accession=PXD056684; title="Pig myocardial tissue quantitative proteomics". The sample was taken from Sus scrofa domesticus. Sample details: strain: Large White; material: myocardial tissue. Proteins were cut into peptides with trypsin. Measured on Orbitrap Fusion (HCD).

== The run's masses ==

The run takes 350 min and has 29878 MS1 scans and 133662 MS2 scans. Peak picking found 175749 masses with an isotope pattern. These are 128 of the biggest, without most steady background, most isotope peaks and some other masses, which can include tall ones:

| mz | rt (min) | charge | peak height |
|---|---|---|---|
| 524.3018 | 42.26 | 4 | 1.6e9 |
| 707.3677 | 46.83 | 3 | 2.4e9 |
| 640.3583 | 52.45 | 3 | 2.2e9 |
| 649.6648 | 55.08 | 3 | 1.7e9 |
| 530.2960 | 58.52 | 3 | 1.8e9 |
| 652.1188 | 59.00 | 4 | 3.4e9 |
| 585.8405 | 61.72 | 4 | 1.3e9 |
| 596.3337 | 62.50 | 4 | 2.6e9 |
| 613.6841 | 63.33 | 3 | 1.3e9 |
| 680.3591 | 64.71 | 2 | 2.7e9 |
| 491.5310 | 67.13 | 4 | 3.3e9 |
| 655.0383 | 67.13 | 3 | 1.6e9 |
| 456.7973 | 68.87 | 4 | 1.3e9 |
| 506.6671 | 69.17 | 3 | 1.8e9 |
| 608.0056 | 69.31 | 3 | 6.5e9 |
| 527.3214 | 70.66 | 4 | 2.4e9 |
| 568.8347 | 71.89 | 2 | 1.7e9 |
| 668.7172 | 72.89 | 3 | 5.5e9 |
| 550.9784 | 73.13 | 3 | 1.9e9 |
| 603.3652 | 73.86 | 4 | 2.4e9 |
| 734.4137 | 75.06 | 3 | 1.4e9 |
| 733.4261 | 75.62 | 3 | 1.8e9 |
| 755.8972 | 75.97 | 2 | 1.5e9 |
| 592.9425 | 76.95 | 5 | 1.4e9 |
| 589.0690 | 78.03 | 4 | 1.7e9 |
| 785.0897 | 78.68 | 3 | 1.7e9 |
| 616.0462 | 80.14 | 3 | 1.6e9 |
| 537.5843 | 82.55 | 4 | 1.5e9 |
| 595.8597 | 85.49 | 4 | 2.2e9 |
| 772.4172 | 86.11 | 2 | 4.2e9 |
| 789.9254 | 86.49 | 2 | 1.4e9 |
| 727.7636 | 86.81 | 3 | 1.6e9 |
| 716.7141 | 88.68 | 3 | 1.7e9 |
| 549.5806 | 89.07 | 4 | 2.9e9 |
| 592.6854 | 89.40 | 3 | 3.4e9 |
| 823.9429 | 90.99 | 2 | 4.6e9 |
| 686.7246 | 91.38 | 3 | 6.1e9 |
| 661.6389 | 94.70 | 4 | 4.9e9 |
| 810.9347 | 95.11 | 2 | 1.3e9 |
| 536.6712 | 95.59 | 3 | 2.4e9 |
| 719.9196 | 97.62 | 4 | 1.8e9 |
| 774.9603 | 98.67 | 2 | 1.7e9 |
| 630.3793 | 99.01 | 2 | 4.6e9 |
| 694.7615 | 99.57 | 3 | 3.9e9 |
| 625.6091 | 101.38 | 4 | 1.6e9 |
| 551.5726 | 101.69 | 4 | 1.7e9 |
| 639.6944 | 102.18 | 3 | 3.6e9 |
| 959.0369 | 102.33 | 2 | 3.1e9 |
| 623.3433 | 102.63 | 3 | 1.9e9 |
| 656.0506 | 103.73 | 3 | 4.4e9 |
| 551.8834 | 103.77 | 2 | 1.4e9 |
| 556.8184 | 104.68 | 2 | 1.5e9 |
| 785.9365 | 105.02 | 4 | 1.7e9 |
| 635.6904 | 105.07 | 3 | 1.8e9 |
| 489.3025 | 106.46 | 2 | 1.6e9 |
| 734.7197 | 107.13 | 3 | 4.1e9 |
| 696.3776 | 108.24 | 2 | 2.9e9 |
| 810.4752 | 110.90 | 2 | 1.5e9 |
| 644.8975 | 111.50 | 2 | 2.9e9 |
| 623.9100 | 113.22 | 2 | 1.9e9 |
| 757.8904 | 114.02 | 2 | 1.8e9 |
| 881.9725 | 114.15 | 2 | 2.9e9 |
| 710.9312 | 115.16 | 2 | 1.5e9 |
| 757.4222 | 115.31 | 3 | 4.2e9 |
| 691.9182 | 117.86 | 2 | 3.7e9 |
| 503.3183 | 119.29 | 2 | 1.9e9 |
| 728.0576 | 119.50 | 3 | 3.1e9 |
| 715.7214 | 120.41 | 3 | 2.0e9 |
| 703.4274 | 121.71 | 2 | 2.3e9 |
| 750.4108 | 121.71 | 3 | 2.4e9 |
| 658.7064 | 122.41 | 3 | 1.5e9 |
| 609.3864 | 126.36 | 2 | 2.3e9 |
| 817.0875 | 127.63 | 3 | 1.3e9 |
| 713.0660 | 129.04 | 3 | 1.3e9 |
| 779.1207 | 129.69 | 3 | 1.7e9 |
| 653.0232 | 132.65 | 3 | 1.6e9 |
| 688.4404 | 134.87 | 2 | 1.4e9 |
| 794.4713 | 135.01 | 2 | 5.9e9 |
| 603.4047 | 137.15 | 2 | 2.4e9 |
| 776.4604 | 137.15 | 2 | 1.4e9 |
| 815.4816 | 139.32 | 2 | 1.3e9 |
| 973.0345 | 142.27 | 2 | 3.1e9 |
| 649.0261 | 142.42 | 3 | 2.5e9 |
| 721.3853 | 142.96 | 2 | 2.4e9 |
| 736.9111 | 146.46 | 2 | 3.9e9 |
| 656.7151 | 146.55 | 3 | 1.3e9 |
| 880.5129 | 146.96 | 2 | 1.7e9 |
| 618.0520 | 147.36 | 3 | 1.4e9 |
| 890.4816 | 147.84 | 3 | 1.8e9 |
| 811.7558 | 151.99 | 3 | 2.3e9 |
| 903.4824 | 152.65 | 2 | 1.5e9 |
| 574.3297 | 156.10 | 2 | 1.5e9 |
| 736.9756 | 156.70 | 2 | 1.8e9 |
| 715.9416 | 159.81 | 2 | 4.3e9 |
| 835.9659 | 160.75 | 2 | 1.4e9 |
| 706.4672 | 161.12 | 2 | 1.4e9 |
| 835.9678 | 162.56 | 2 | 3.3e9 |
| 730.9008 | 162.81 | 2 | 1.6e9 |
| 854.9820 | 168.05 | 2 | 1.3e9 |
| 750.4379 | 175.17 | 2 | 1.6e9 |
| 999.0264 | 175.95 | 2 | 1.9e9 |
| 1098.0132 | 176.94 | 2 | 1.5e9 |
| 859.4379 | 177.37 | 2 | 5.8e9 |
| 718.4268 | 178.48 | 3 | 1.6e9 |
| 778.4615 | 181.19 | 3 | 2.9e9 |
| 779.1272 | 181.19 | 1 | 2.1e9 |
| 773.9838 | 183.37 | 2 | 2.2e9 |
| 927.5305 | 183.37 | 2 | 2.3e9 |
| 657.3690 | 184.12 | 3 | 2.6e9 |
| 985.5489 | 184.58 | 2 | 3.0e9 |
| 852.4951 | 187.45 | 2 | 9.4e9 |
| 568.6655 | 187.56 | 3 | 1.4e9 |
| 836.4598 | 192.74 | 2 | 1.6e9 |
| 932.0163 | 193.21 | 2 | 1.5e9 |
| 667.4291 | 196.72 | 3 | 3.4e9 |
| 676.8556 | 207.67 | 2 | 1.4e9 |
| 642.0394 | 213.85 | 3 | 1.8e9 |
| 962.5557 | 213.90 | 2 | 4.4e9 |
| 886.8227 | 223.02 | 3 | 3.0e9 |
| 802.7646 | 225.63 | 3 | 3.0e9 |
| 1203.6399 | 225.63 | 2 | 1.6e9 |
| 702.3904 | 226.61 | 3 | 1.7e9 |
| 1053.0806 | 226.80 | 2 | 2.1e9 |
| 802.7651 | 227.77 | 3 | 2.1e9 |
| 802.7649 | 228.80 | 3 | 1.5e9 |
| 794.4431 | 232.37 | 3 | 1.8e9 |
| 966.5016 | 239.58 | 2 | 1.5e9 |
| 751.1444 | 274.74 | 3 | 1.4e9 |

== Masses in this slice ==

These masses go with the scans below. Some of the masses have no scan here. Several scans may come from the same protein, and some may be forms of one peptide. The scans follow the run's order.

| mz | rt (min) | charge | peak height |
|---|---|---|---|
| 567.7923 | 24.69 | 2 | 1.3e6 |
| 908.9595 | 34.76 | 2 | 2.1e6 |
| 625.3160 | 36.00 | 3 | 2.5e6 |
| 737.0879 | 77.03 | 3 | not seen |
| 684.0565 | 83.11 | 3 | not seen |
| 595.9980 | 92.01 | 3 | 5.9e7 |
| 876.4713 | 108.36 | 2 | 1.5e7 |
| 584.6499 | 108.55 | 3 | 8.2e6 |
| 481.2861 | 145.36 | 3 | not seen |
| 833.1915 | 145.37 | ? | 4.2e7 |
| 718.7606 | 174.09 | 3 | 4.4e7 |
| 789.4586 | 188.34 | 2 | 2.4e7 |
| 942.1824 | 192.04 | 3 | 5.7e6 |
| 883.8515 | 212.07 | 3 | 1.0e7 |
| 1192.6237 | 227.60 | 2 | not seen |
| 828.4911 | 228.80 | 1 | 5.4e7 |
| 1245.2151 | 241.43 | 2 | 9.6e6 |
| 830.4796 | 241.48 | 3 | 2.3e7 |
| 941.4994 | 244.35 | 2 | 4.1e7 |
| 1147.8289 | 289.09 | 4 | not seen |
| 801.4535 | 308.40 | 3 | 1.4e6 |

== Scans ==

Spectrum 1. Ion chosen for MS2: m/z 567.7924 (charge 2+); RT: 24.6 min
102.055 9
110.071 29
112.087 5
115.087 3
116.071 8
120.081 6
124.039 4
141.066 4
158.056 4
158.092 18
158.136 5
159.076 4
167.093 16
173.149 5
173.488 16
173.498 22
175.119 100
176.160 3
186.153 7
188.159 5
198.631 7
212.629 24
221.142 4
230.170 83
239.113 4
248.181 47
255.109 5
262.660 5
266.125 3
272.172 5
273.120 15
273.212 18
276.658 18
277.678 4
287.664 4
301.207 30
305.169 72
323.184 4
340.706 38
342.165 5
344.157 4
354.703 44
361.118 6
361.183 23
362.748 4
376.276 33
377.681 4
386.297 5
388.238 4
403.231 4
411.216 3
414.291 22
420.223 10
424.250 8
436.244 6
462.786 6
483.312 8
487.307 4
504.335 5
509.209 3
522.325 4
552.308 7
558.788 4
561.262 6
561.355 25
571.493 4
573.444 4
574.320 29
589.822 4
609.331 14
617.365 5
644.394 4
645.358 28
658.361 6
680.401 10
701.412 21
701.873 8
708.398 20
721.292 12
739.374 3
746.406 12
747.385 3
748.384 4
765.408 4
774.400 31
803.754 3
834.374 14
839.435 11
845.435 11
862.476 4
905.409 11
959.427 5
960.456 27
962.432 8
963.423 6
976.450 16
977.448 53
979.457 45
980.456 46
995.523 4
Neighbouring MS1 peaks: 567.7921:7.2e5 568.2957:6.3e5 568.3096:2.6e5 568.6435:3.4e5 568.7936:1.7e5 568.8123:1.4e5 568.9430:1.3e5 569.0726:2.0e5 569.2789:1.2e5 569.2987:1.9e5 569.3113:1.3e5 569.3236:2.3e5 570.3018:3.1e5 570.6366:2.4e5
Fragment ions:
175.119  y1
361.183  y3
561.262  y5
721.292  y6
834.374  y7
301.207  b1
414.291  b2
574.320  b3
645.358  b4
774.400  b5
845.435  b6
960.456  b7
158.092  y1-NH3
273.120  y2-NH3
344.157  y3-NH3
273.212  a1
386.297  a2
617.365  a4
746.406  a5
558.788  precursor-H2O²⁺
361.118  int C(cam)AE
102.055  imm E
112.087  imm R-NH3
230.170  cleaved tag
Peptide candidates: {"(tmt)-ALC(cam)AEADR": "near certain, 99%"}
Protein: Spectrin alpha chain, non-erythrocytic 1 (SPTAN1, A0A8D1ZZX4)

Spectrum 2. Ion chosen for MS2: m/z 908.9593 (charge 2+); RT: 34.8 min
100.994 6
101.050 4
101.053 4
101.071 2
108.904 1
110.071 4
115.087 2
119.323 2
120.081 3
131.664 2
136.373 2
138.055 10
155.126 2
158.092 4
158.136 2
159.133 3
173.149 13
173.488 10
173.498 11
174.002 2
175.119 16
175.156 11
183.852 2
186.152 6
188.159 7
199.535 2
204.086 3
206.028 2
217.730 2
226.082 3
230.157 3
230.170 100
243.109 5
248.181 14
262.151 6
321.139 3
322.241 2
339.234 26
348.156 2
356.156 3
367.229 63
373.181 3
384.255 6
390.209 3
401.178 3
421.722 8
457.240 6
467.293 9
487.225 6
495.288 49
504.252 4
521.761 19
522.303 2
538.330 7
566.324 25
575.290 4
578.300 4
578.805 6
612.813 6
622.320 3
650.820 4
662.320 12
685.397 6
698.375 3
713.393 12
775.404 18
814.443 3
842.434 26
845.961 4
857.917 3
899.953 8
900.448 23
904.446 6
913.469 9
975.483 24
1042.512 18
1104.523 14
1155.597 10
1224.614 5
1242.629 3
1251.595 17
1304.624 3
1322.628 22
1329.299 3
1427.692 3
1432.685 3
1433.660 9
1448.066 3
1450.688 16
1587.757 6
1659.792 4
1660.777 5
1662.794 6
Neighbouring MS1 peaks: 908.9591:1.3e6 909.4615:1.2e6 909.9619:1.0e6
Fragment ions:
175.119  y1
262.151  y2
390.209  y3
504.252  y4
575.290  y5
662.320  y6
775.404  y7
904.446  y8
975.483  y9
1104.523  y10
1251.595  y11
1322.628  y12
1450.688  y13
367.229  b1
495.288  b2
566.324  b3
713.393  b4
842.434  b5
913.469  b6
1042.512  b7
521.761  b7²⁺
1155.597  b8
578.300  b8²⁺
1242.629  b9
158.092  y1-NH3
373.181  y3-NH3
487.225  y4-NH3
1304.624  y12-H2O
1432.685  y13-H2O
1433.660  y13-NH3
1224.614  b9-H2O
612.813  b9-H2O²⁺
339.234  a1
467.293  a2
538.330  a3
685.397  a4
814.443  a5
899.953  precursor-H2O²⁺
900.448  precursor-NH3²⁺
243.109  int NQ
348.156  int AFE
401.178  int SANQ
101.071  imm Q
110.071  imm H
120.081  imm F
230.170  cleaved tag
Peptide candidates: {"(tmt)-HQAFEAELSANQSR": "near certain, 99%"}
Protein: Spectrin alpha chain, non-erythrocytic 1 (SPTAN1, A0A8D1ZZX4)

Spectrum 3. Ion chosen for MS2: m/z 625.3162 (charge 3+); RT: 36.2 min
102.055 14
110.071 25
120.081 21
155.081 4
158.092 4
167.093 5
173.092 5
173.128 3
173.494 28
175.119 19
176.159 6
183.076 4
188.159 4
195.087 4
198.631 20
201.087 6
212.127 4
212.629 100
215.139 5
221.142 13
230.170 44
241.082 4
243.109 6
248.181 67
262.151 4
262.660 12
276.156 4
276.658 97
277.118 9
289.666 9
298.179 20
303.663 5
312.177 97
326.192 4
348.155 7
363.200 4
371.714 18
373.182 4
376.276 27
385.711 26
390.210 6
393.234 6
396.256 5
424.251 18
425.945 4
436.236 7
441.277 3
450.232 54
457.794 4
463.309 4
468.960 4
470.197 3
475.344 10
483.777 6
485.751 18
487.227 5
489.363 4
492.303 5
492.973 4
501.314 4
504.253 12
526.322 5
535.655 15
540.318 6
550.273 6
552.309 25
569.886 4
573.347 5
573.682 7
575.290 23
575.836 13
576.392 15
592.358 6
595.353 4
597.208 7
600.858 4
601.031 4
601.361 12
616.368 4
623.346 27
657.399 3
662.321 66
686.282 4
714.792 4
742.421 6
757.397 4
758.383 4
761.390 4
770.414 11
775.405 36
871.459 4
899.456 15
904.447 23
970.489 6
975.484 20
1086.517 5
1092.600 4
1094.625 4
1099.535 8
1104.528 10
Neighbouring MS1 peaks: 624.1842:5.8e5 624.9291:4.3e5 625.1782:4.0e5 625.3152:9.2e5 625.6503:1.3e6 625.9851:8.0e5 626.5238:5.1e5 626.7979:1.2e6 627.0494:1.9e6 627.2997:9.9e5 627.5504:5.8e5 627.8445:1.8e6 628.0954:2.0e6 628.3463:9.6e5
Relative to scan 2, the neutral mass is about 57.02 Da heavier. The peaks in common include scan 2's y3, y4, y5, y6, y7, y8, y9 and y10. Moved by the same mass: that scan's b1 to 424.251, b2 to 552.309, b3 to 623.346, b4 to 770.414, b5 to 899.456.
Fragment ions:
175.119  y1
262.151  y2
390.210  y3
504.253  y4
575.290  y5
662.321  y6
775.405  y7
904.447  y8
975.484  y9
1104.528  y10
424.251  b1
212.629  b1²⁺
552.309  b2
276.658  b2²⁺
623.346  b3
312.177  b3²⁺
770.414  b4
385.711  b4²⁺
899.456  b5
450.232  b5²⁺
970.489  b6
485.751  b6²⁺
1099.535  b7
550.273  b7²⁺
158.092  y1-NH3
373.182  y3-NH3
487.227  y4-NH3
757.397  y7-H2O
758.383  y7-NH3
1086.517  y10-H2O
303.663  b3-NH3²⁺
396.256  a1
595.353  a3
742.421  a4
871.459  a5
173.092  int EA-CO
183.076  int EA-H2O
201.087  int EA
243.109  int NQ
277.118  int FE
348.155  int AFE
102.055  imm E
110.071  imm H
120.081  imm F
230.170  cleaved tag
Peptide candidates: {"(tmt)-H(cam)QAFEAELSANQSR": "very likely, 90%"}
Protein: Spectrin alpha chain, non-erythrocytic 1 (SPTAN1, A0A8D1ZZX4)

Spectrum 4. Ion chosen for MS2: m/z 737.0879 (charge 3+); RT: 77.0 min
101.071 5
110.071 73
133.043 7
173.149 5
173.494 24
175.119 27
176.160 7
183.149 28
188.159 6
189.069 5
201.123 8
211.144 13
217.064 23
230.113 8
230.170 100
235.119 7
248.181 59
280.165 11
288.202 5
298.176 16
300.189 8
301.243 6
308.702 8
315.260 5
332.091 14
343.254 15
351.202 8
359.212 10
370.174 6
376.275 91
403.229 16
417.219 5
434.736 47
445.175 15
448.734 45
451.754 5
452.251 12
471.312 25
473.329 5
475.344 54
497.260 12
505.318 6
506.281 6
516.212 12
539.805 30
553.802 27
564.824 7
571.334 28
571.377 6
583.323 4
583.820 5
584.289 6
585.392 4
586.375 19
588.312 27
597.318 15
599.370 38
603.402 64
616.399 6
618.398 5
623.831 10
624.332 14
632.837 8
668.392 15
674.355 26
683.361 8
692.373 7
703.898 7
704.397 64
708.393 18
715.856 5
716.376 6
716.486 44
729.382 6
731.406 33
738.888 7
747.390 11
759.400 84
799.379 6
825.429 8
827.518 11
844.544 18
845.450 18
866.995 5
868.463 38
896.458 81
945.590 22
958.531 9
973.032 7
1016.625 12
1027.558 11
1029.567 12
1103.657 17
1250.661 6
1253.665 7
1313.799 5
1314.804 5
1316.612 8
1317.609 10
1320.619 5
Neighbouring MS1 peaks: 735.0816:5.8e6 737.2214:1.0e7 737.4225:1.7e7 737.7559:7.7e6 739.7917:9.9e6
Fragment ions:
376.275  y1
475.344  y2
603.402  y3
716.486  y4
844.544  y5
945.590  y6
1016.625  y7
1103.657  y8
1313.799  y10
343.254  b1
471.312  b2
599.370  b3
759.400  b4
896.458  b5
448.734  b5²⁺
497.260  b6²⁺
553.802  b7²⁺
597.318  b8²⁺
632.837  b9²⁺
683.361  b10²⁺
747.390  b11²⁺
585.392  y3-H2O
586.375  y3-NH3
827.518  y5-NH3
588.312  b8-H2O²⁺
623.831  b9-H2O²⁺
674.355  b10-H2O²⁺
315.260  a1
571.377  a3
868.463  a5
731.406  precursor-NH3³⁺
183.149  int PL-CO
201.123  int LS
211.144  int PL
230.113  int TQ
235.119  int HP
280.165  int PLS-H2O
298.176  int PLS
101.071  imm Q
110.071  imm H
133.043  imm C(cam)
230.170  cleaved tag
624.332  b9-H2O²⁺ iso1
1314.804  y10 iso1
Peptide candidates: {"(tmt)-LQQC(cam)HPLSATQIQVK(tmt)": "near certain, 99%"}
Protein: Spectrin alpha chain, non-erythrocytic 1 (SPTAN1, A0A8D1ZZX4)

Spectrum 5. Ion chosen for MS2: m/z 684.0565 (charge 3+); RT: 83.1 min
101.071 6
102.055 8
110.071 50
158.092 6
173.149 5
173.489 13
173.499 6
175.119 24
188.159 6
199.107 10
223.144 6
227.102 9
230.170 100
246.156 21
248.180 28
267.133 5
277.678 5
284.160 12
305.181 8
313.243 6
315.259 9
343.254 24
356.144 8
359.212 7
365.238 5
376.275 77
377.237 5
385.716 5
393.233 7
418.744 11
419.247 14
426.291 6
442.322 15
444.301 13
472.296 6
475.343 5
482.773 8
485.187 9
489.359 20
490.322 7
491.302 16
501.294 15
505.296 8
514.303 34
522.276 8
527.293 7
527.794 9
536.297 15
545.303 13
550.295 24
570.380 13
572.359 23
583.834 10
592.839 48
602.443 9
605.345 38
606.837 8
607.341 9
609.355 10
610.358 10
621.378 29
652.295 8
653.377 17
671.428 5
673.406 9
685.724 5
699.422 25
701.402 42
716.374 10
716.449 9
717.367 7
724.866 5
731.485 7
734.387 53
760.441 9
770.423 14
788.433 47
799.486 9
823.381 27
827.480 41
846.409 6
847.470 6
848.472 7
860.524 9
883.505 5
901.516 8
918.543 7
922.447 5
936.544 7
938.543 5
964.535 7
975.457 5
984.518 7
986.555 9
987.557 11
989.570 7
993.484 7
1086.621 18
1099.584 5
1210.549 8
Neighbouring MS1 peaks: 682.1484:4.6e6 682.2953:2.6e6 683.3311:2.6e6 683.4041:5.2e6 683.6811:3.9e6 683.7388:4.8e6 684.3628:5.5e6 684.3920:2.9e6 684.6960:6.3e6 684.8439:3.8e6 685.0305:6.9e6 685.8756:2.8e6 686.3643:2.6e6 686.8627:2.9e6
Fragment ions:
376.275  y1
489.359  y2
602.443  y3
731.485  y4
860.524  y5
989.570  y6
1086.621  y7
343.254  b1
442.322  b2
570.380  b3
699.422  b4
827.480  b5
964.535  b6
482.773  b6²⁺
724.866  b10²⁺
315.259  a1
671.428  a4
799.486  a5
936.544  a6
356.144  int PEE
485.187  int PEEE
101.071  imm Q
102.055  imm E
110.071  imm H
230.170  cleaved tag
Peptide candidates: {"(tmt)-LVQEQHPEEELIK(tmt)": "near certain, 99%"}
Protein: Spectrin alpha chain, non-erythrocytic 1 (SPTAN1, A0A8D1ZZX4)
Probably co-isolated: (tmt)-YEWDVAEAR [z=2] - y1 175.119, y2 246.156, b2 522.276, y5 545.303, b4 823.381, y7 846.409, b5 922.447, y8 975.457, b6 993.484

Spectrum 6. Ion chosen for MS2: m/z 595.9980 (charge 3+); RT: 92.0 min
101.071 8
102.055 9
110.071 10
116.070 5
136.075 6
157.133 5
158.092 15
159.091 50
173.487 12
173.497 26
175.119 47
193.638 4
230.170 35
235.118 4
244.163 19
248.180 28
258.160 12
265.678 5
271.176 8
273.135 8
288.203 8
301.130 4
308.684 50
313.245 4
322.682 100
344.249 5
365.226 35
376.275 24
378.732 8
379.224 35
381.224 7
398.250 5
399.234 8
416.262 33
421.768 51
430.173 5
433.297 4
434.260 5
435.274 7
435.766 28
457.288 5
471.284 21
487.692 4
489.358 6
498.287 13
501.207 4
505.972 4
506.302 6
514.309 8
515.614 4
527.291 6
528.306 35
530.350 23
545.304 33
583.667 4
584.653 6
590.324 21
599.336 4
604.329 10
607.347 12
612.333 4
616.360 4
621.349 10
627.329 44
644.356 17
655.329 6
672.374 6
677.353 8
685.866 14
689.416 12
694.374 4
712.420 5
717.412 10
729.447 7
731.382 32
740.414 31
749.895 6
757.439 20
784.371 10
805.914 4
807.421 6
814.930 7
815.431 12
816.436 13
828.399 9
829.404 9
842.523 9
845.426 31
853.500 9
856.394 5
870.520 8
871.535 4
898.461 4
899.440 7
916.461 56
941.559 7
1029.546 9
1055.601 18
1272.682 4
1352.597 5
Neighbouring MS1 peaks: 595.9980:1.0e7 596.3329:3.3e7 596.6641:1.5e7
Fragment ions:
175.119  y1
288.203  y2
416.262  y3
545.304  y4
731.382  y5
845.426  y6
916.461  y7
1029.546  y8
193.638  b1²⁺
258.160  b2²⁺
644.356  b3
322.682  b3²⁺
757.439  b4
379.224  b4²⁺
870.520  b5
435.766  b5²⁺
941.559  b6
471.284  b6²⁺
1055.601  b7
528.306  b7²⁺
621.349  b8²⁺
685.866  b9²⁺
749.895  b10²⁺
158.092  y1-NH3
271.176  y2-NH3
398.250  y3-H2O
399.234  y3-NH3
527.291  y4-H2O
828.399  y6-NH3
899.440  y7-NH3
498.287  b2-NH3
627.329  b3-NH3
740.414  b4-NH3
853.500  b5-NH3
612.333  b8-H2O²⁺
677.353  b9-NH3²⁺
616.360  a3
729.447  a4
842.523  a5
590.324  precursor-NH3³⁺
273.135  int NW-CO
301.130  int NW
430.173  int NWE
501.207  int ANWE
101.071  imm Q
102.055  imm E
159.091  imm W
230.170  cleaved tag
829.404  y6-NH3 iso1
Peptide candidates: {"(tmt)-REELIANWEQIR": "near certain, 99%"}
Protein: Spectrin alpha chain, non-erythrocytic 1 (SPTAN1, A0A8D1ZZX4)

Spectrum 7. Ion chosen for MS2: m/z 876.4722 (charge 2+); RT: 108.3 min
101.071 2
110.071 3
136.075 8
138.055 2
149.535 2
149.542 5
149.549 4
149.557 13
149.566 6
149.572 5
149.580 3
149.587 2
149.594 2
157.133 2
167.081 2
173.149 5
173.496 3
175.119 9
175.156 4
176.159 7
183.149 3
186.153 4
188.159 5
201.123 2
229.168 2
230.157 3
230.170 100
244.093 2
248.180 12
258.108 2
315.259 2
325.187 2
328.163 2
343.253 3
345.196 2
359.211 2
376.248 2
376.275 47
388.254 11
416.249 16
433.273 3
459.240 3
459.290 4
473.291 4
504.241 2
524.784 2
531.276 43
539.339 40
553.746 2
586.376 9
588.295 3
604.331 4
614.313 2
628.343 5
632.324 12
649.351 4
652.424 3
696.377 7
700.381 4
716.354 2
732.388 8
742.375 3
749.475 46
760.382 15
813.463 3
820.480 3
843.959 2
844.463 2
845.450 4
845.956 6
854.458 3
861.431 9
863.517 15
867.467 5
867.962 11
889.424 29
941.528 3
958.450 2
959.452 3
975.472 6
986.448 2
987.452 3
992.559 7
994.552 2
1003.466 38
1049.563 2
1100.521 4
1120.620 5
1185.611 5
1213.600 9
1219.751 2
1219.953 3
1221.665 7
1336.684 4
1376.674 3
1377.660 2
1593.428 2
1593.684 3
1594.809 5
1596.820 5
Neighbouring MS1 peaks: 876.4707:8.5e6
Fragment ions:
376.275  y1
539.339  y2
652.424  y3
749.475  y4
863.517  y5
992.559  y6
1120.620  y7
1221.665  y8
1336.684  y9
416.249  b1
531.276  b2
632.324  b3
760.382  b4
889.424  b5
1003.466  b6
1100.521  b7
1213.600  b8
1376.674  b9
614.313  b3-H2O
742.375  b4-H2O
986.448  b6-NH3
388.254  a1
604.331  a3
732.388  a4
861.431  a5
975.472  a6
1185.611  a8
867.467  precursor-H2O²⁺
867.962  precursor-NH3²⁺
244.093  int EN
258.108  int QE
325.187  int NPI
101.071  imm Q
136.075  imm Y
230.170  cleaved tag
Peptide candidates: {"(tmt)-WDTQENPIYK(tmt)": "near certain, 99%"}
Protein: a variant or close relative of Integrin beta-1 (ITGB1, Q9GLP0)

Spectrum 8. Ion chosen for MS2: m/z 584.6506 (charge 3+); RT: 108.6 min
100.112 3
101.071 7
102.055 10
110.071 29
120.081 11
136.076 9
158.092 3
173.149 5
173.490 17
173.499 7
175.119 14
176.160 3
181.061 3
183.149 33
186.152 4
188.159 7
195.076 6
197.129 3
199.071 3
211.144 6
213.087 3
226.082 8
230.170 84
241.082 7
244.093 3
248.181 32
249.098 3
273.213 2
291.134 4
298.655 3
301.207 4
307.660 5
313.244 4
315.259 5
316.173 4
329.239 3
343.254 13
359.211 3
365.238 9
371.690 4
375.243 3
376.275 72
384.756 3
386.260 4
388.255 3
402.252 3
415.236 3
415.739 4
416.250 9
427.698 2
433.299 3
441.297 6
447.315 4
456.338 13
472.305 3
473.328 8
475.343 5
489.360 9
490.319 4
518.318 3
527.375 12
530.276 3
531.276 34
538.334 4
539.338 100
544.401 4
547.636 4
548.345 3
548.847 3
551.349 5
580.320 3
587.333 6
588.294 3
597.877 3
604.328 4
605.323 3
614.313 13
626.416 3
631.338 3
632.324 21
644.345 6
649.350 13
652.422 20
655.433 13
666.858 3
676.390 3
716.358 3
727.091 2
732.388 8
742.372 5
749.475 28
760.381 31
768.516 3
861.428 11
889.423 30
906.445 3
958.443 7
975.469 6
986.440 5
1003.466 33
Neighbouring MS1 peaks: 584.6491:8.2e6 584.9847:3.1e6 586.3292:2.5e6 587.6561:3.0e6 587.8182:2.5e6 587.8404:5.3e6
The same neutral mass as scan 7, at another charge and at about the same time. Recurring here: scan 7's b3, b4, b5, b6, y1, y2, y3 and y4.
Fragment ions:
376.275  y1
539.338  y2
652.422  y3
749.475  y4
375.243  y4²⁺
416.250  b1
531.276  b2
632.324  b3
760.381  b4
889.423  b5
1003.466  b6
614.313  b3-H2O
742.372  b4-H2O
986.440  b6-NH3
388.255  a1
604.328  a3
732.388  a4
861.428  a5
975.469  a6
183.149  int PI-CO
211.144  int PI
226.082  int EN-H2O
244.093  int EN
101.071  imm Q
102.055  imm E
136.076  imm Y
230.170  cleaved tag
Peptide candidates: {"(tmt)-WDTQENPIYK(tmt)": "near certain, 99%"}
Protein: a variant or close relative of Integrin beta-1 (ITGB1, Q9GLP0)

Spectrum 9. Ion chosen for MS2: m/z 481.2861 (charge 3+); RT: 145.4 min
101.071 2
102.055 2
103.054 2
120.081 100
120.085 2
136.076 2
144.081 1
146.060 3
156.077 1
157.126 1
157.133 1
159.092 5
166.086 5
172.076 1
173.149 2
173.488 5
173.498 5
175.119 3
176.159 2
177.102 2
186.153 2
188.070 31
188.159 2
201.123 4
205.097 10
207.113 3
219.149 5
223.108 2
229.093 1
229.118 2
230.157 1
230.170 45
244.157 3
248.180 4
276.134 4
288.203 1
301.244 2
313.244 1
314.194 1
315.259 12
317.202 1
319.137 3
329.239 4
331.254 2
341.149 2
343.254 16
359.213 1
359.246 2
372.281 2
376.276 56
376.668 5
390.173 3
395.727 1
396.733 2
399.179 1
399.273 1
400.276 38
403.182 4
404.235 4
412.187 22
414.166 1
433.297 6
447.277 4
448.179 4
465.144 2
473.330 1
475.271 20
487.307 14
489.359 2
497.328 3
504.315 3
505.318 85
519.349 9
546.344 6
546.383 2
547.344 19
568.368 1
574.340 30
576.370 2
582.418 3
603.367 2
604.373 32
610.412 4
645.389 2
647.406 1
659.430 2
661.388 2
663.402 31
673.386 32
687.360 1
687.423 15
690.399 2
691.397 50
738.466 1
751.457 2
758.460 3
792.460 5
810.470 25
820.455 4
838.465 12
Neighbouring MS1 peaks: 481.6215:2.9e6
Fragment ions:
376.276  y1
505.318  y2
751.457  y4
343.254  b1
400.276  b2
547.344  b3
691.397  b5
838.465  b6
359.246  y1-NH3
487.307  y2-H2O
244.157  y2-H2O²⁺
673.386  b5-H2O
820.455  b6-H2O
315.259  a1
372.281  a2
519.349  a3
663.402  a5
810.470  a6
177.102  int GF-CO
201.123  int VE-CO
205.097  int GF
229.118  int VE
102.055  imm E
120.081  imm F
230.170  cleaved tag
Peptide candidates: {"(tmt)-IGFGSFVEK(tmt)": "near certain, 98%"}
Protein: Integrin beta-1 (ITGB1, Q9GLP0) (or a close relative)

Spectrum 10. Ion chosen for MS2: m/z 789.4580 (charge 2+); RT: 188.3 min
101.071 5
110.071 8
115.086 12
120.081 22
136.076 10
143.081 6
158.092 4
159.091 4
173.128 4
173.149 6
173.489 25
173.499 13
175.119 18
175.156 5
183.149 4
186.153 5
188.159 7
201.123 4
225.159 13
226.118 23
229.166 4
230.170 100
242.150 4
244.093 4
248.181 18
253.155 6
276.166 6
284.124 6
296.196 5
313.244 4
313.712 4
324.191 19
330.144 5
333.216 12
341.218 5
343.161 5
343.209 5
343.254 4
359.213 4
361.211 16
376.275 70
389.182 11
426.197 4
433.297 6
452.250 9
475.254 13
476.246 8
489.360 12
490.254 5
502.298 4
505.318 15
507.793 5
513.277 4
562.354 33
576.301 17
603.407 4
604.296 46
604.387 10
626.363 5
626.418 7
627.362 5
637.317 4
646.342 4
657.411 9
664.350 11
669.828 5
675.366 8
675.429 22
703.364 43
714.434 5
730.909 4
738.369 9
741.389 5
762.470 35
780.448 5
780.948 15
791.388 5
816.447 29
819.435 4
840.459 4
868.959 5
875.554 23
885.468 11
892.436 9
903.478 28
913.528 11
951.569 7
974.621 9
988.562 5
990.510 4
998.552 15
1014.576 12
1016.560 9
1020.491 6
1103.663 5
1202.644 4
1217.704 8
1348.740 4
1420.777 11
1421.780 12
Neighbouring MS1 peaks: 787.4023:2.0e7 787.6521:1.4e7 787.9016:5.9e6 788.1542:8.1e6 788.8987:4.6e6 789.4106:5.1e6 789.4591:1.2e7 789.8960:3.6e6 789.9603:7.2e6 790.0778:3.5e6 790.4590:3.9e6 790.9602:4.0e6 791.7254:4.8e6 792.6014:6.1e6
Fragment ions:
376.275  y1
562.354  y2
762.470  y4
875.554  y5
974.621  y6
1103.663  y7
1217.704  y8
361.211  b1
475.254  b2
604.296  b3
703.364  b4
816.447  b5
903.478  b6
1016.560  b7
1202.644  b8
885.468  b6-H2O
998.552  b7-H2O
333.216  a1
576.301  a3
675.366  a4
988.562  a7
780.448  precursor-H2O²⁺
780.948  precursor-NH3²⁺
173.128  int IS-CO
201.123  int IS
244.093  int NE
343.161  int NEV
159.091  imm W
230.170  cleaved tag
Peptide candidates: {"(tmt)-MNEVISLWK(tmt)": "near certain, 99%"}
Protein: Spectrin alpha chain, non-erythrocytic 1 (SPTAN1, A0A8D1ZZX4)

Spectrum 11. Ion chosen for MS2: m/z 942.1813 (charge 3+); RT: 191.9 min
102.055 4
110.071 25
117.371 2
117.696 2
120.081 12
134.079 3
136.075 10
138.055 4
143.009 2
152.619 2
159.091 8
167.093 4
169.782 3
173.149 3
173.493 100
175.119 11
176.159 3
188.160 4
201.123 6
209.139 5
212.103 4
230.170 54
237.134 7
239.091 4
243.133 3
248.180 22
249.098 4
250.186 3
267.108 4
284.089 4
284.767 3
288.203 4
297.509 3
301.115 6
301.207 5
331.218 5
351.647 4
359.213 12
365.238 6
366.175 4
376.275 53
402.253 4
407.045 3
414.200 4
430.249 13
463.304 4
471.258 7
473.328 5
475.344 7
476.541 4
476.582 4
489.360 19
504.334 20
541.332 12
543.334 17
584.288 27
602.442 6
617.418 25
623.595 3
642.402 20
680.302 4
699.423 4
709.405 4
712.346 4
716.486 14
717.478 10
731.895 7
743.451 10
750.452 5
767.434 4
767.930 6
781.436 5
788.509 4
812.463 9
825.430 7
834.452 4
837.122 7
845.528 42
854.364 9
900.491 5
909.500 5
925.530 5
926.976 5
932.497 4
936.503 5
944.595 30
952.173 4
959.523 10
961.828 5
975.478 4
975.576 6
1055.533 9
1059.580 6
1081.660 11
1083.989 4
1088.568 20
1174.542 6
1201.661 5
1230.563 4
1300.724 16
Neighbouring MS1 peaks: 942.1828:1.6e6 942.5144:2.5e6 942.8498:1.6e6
Fragment ions:
376.275  y1
504.334  y2
617.418  y3
716.486  y4
845.528  y5
944.595  y6
1081.660  y7
541.332  y7²⁺
359.213  b1
430.249  b2
543.334  b3
642.402  b4
743.451  b5
959.523  b7
1088.568  b8
1201.661  b9
331.218  a1
402.253  a2
936.503  precursor-NH3³⁺
301.115  int GQD
366.175  int EHV
414.200  int LGQD
102.055  imm E
110.071  imm H
230.170  cleaved tag
Peptide candidates: {"(tmt)-EAIVTSEELGQDLEHVEVLQK(tmt)": "near certain, 99%"}
Protein: Spectrin alpha chain, non-erythrocytic 1 (SPTAN1, A0A8D1ZZX4)

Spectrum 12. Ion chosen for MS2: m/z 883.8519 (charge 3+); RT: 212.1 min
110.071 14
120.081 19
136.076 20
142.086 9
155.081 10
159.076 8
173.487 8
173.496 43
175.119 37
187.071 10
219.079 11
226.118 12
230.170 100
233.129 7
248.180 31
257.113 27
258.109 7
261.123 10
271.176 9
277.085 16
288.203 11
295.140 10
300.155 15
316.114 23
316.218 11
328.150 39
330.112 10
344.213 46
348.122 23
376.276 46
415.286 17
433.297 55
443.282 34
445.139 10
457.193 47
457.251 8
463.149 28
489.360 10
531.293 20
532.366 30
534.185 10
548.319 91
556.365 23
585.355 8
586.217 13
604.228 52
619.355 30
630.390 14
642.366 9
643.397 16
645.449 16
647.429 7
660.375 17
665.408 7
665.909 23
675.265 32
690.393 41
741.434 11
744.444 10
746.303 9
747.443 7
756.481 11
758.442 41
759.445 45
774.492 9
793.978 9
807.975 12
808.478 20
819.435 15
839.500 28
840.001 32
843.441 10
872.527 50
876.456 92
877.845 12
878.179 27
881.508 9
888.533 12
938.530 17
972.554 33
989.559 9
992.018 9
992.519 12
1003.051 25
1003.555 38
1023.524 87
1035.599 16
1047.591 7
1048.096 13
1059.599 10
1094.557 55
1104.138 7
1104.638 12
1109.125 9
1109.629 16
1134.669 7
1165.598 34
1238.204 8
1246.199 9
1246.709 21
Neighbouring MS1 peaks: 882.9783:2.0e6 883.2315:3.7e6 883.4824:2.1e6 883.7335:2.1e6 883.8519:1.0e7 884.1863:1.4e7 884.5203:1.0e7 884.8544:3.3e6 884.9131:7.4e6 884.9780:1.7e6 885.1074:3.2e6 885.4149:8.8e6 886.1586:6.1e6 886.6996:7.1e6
Fragment ions:
376.276  y1
433.297  y2
532.366  y3
645.449  y4
774.492  y5
888.533  y6
1035.599  y7
1134.669  y8
839.500  y11²⁺
1047.591  y15²⁺
1104.138  y16²⁺
344.213  b1
443.282  b2
556.365  b3
643.397  b4
756.481  b5
972.554  b7
665.408  b8²⁺
758.442  b10²⁺
807.975  b11²⁺
881.508  b12²⁺
938.530  b13²⁺
1003.051  b14²⁺
1059.599  b15²⁺
1109.125  b16²⁺
316.218  a1
415.286  a2
877.845  precursor-H2O³⁺
878.179  precursor-NH3³⁺
120.081  imm F
230.170  cleaved tag
808.478  b11²⁺ iso1
840.001  y11²⁺ iso1
1003.555  b14²⁺ iso1
1048.096  y15²⁺ iso1
1104.638  y16²⁺ iso1
1109.629  b16²⁺ iso1
Peptide candidates: {"(tmt)-NVLSLTDK(tmt)GEVFNELVGK(tmt)": "near certain, 99%"}
Protein: Integrin beta-1 (ITGB1, Q9GLP0)

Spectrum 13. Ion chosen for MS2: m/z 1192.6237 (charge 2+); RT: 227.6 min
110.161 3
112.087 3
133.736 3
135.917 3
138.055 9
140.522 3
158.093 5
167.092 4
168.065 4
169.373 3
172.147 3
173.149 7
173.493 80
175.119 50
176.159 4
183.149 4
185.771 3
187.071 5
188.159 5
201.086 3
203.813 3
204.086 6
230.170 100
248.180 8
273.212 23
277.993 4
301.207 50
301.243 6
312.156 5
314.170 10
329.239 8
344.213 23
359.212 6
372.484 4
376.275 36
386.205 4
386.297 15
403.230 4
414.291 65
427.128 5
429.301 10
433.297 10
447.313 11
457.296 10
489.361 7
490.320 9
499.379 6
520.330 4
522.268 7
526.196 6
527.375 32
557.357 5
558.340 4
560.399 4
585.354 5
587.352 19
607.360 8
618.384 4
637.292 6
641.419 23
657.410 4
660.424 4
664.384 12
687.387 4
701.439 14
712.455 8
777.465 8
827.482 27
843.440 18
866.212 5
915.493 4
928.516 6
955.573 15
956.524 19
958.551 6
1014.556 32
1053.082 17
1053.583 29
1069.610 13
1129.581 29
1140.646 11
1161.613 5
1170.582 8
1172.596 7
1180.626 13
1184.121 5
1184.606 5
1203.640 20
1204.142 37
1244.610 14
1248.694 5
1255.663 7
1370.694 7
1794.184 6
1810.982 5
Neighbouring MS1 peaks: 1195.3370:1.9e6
Fragment ions:
175.119  y1
403.230  y3
587.352  y5
915.493  y9
1014.556  y10
1129.581  y11
1244.610  y12
301.207  b1
414.291  b2
527.375  b3
641.419  b4
712.455  b5
827.482  b6
956.524  b7
1069.610  b8
1140.646  b9
1255.663  b10
1370.694  b11
158.093  y1-NH3
386.205  y3-NH3
273.212  a1
386.297  a2
499.379  a3
1184.121  precursor-NH3²⁺
314.170  int ELA
112.087  imm R-NH3
230.170  cleaved tag
Peptide candidates: {"(tmt)-ALINADELAN(deam)DVAGAEALLDR": "near certain, 99%"}
Protein: Spectrin alpha chain, non-erythrocytic 1 (SPTAN1, A0A8D1ZZX4)

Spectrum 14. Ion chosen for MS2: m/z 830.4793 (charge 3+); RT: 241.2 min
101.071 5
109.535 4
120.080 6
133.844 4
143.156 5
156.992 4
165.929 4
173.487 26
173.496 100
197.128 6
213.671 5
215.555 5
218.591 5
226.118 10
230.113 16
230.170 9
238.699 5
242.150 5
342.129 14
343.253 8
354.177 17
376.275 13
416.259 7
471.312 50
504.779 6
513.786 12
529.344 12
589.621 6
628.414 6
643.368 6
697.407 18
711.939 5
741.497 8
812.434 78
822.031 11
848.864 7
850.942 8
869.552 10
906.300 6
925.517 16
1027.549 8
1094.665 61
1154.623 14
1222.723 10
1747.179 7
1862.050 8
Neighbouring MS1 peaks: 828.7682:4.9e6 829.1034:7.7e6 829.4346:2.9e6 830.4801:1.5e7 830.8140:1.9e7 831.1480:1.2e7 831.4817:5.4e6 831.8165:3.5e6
Fragment ions:
416.259  y3
529.344  y4
628.414  y5
741.497  y6
869.552  y7
1094.665  y9
1222.723  y10
343.253  b1
471.312  b2
697.407  b4
812.434  b5
925.517  b6
1154.623  b8
226.118  int QP
230.113  int TQ
242.150  int QI
342.129  int PED
354.177  int QPQ
101.071  imm Q
230.170  cleaved tag
Peptide candidates: {"(tmt)-LQPEDITQIQPQQLVLQLR": "near certain, 99%"}
Protein: Integrin beta-1 (ITGB1, Q9GLP0)

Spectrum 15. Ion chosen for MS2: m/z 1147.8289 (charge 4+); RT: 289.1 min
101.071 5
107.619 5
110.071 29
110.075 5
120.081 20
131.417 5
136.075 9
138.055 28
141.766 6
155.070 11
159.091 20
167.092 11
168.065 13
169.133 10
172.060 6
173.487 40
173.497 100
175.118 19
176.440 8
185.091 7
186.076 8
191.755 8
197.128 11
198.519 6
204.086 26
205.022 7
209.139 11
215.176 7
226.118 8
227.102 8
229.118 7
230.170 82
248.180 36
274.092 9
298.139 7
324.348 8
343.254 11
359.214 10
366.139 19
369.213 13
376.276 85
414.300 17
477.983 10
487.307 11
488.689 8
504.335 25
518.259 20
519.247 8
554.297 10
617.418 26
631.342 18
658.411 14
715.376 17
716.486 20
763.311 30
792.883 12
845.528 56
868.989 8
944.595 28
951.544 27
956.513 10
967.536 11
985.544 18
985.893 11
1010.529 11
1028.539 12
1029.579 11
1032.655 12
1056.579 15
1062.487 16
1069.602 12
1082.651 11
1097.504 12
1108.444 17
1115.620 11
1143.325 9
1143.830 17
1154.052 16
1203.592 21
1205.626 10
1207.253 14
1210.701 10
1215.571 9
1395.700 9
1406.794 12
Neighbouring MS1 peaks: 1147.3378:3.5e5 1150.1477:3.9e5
Relative to scan 11, the neutral mass is about 1763.76 Da heavier. The peaks in common include scan 11's b1, y1, y2, y3, y4, y5 and y6.
Fragment ions:
376.276  y1
504.335  y2
617.418  y3
716.486  y4
845.528  y5
944.595  y6
1210.701  y8
868.989  y13²⁺
359.214  b1
519.247  b2
763.311  b4
1108.444  b7
1097.504  b14²⁺
1154.052  b15²⁺
1203.592  b16²⁺
1215.571  b27³⁺
487.307  y2-NH3
1143.325  precursor-H2O⁴⁺
101.071  imm Q
110.071  imm H
159.091  imm W
230.170  cleaved tag
Peptide candidates: {"(tmt)-EC(cam)EDVMDWINDK(tmt)EAIVTSEELGQDLEHVEVLQK(tmt)": "very likely, 90%"}
Protein: Spectrin alpha chain, non-erythrocytic 1 (SPTAN1, A0A8D1ZZX4)

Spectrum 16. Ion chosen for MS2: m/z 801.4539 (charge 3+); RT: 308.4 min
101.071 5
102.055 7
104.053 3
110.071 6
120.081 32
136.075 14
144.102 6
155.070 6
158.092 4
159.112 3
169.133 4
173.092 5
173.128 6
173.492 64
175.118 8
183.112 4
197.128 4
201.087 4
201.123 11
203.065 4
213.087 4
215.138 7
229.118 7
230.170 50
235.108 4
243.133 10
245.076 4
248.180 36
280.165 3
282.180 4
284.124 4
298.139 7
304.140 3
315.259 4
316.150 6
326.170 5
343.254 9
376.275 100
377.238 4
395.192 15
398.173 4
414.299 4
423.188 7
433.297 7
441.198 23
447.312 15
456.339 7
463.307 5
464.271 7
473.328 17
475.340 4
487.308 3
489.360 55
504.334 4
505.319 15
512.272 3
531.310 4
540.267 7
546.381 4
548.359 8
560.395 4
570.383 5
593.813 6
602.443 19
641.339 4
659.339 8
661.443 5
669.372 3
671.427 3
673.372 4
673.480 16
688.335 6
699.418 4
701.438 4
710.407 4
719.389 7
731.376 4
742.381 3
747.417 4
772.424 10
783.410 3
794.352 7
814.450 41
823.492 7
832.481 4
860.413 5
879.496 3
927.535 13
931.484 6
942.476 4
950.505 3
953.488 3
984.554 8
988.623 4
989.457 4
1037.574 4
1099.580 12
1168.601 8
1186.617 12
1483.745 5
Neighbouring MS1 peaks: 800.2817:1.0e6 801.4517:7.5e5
Fragment ions:
376.275  y1
489.360  y2
602.443  y3
673.480  y4
988.623  y7
343.254  b1
456.339  b2
570.383  b3
699.418  b4
814.450  b5
927.535  b6
984.554  b7
1099.580  b8
1186.617  b9
1168.601  b9-H2O
1483.745  b12-H2O
315.259  a1
671.427  a4
298.139  int DSL-H2O
316.150  int DSL
102.055  imm E
230.170  cleaved tag
Peptide candidates: {"(tmt)-LLNEDLGDSLDSVEALLK(tmt)": "near certain, 99%"}
Protein: Spectrin alpha chain, non-erythrocytic 1 (SPTAN1, A0A8D1ZZX4)

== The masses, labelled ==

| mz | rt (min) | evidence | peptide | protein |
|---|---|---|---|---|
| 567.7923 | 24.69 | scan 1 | (tmt)-ALC(cam)AEADR | SPTAN1 |
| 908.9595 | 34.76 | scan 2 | (tmt)-HQAFEAELSANQSR | SPTAN1 |
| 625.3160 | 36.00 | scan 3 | (tmt)-H(cam)QAFEAELSANQSR | SPTAN1 |
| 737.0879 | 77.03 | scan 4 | (tmt)-LQQC(cam)HPLSATQIQVK(tmt) | SPTAN1 |
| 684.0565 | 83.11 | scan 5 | (tmt)-LVQEQHPEEELIK(tmt) | SPTAN1 |
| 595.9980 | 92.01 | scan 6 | (tmt)-REELIANWEQIR | SPTAN1 |
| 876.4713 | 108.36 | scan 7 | (tmt)-WDTQENPIYK(tmt) | a variant or close relative of ITGB1 |
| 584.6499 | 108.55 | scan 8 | (tmt)-WDTQENPIYK(tmt) | a variant or close relative of ITGB1 |
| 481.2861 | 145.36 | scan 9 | (tmt)-IGFGSFVEK(tmt) | ITGB1 (or a close relative) |
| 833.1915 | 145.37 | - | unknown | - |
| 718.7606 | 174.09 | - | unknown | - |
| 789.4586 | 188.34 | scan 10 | (tmt)-MNEVISLWK(tmt) | SPTAN1 |
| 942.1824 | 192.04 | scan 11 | (tmt)-EAIVTSEELGQDLEHVEVLQK(tmt) | SPTAN1 |
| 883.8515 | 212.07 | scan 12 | (tmt)-NVLSLTDK(tmt)GEVFNELVGK(tmt) | ITGB1 |
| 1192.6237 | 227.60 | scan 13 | (tmt)-ALINADELAN(deam)DVAGAEALLDR | SPTAN1 |
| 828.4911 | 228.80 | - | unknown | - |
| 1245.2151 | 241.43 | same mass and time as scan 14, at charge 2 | (tmt)-LQPEDITQIQPQQLVLQLR | ITGB1 |
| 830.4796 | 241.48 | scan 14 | (tmt)-LQPEDITQIQPQQLVLQLR | ITGB1 |
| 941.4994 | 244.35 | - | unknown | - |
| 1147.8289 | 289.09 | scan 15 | (tmt)-EC(cam)EDVMDWINDK(tmt)EAIVTSEELGQDLEHVEVLQK(tmt) | SPTAN1 |
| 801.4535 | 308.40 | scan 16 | (tmt)-LLNEDLGDSLDSVEALLK(tmt) | SPTAN1 |

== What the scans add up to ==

- Scans 1, 2, 3, 4, 5, 6, 10, 11, 13, 15 and 16: 10 peptides of Spectrin alpha chain, non-erythrocytic 1 (SPTAN1, A0A8D1ZZX4). These scans cover residues 169-201, 227-239, 325-359, 394-414, 502-519, 626-639 and 665-673 of its 2510 residues.
- Scans 7, 8, 9, 12 and 14: 4 peptides of Integrin beta-1 (ITGB1, Q9GLP0) or of its close relatives.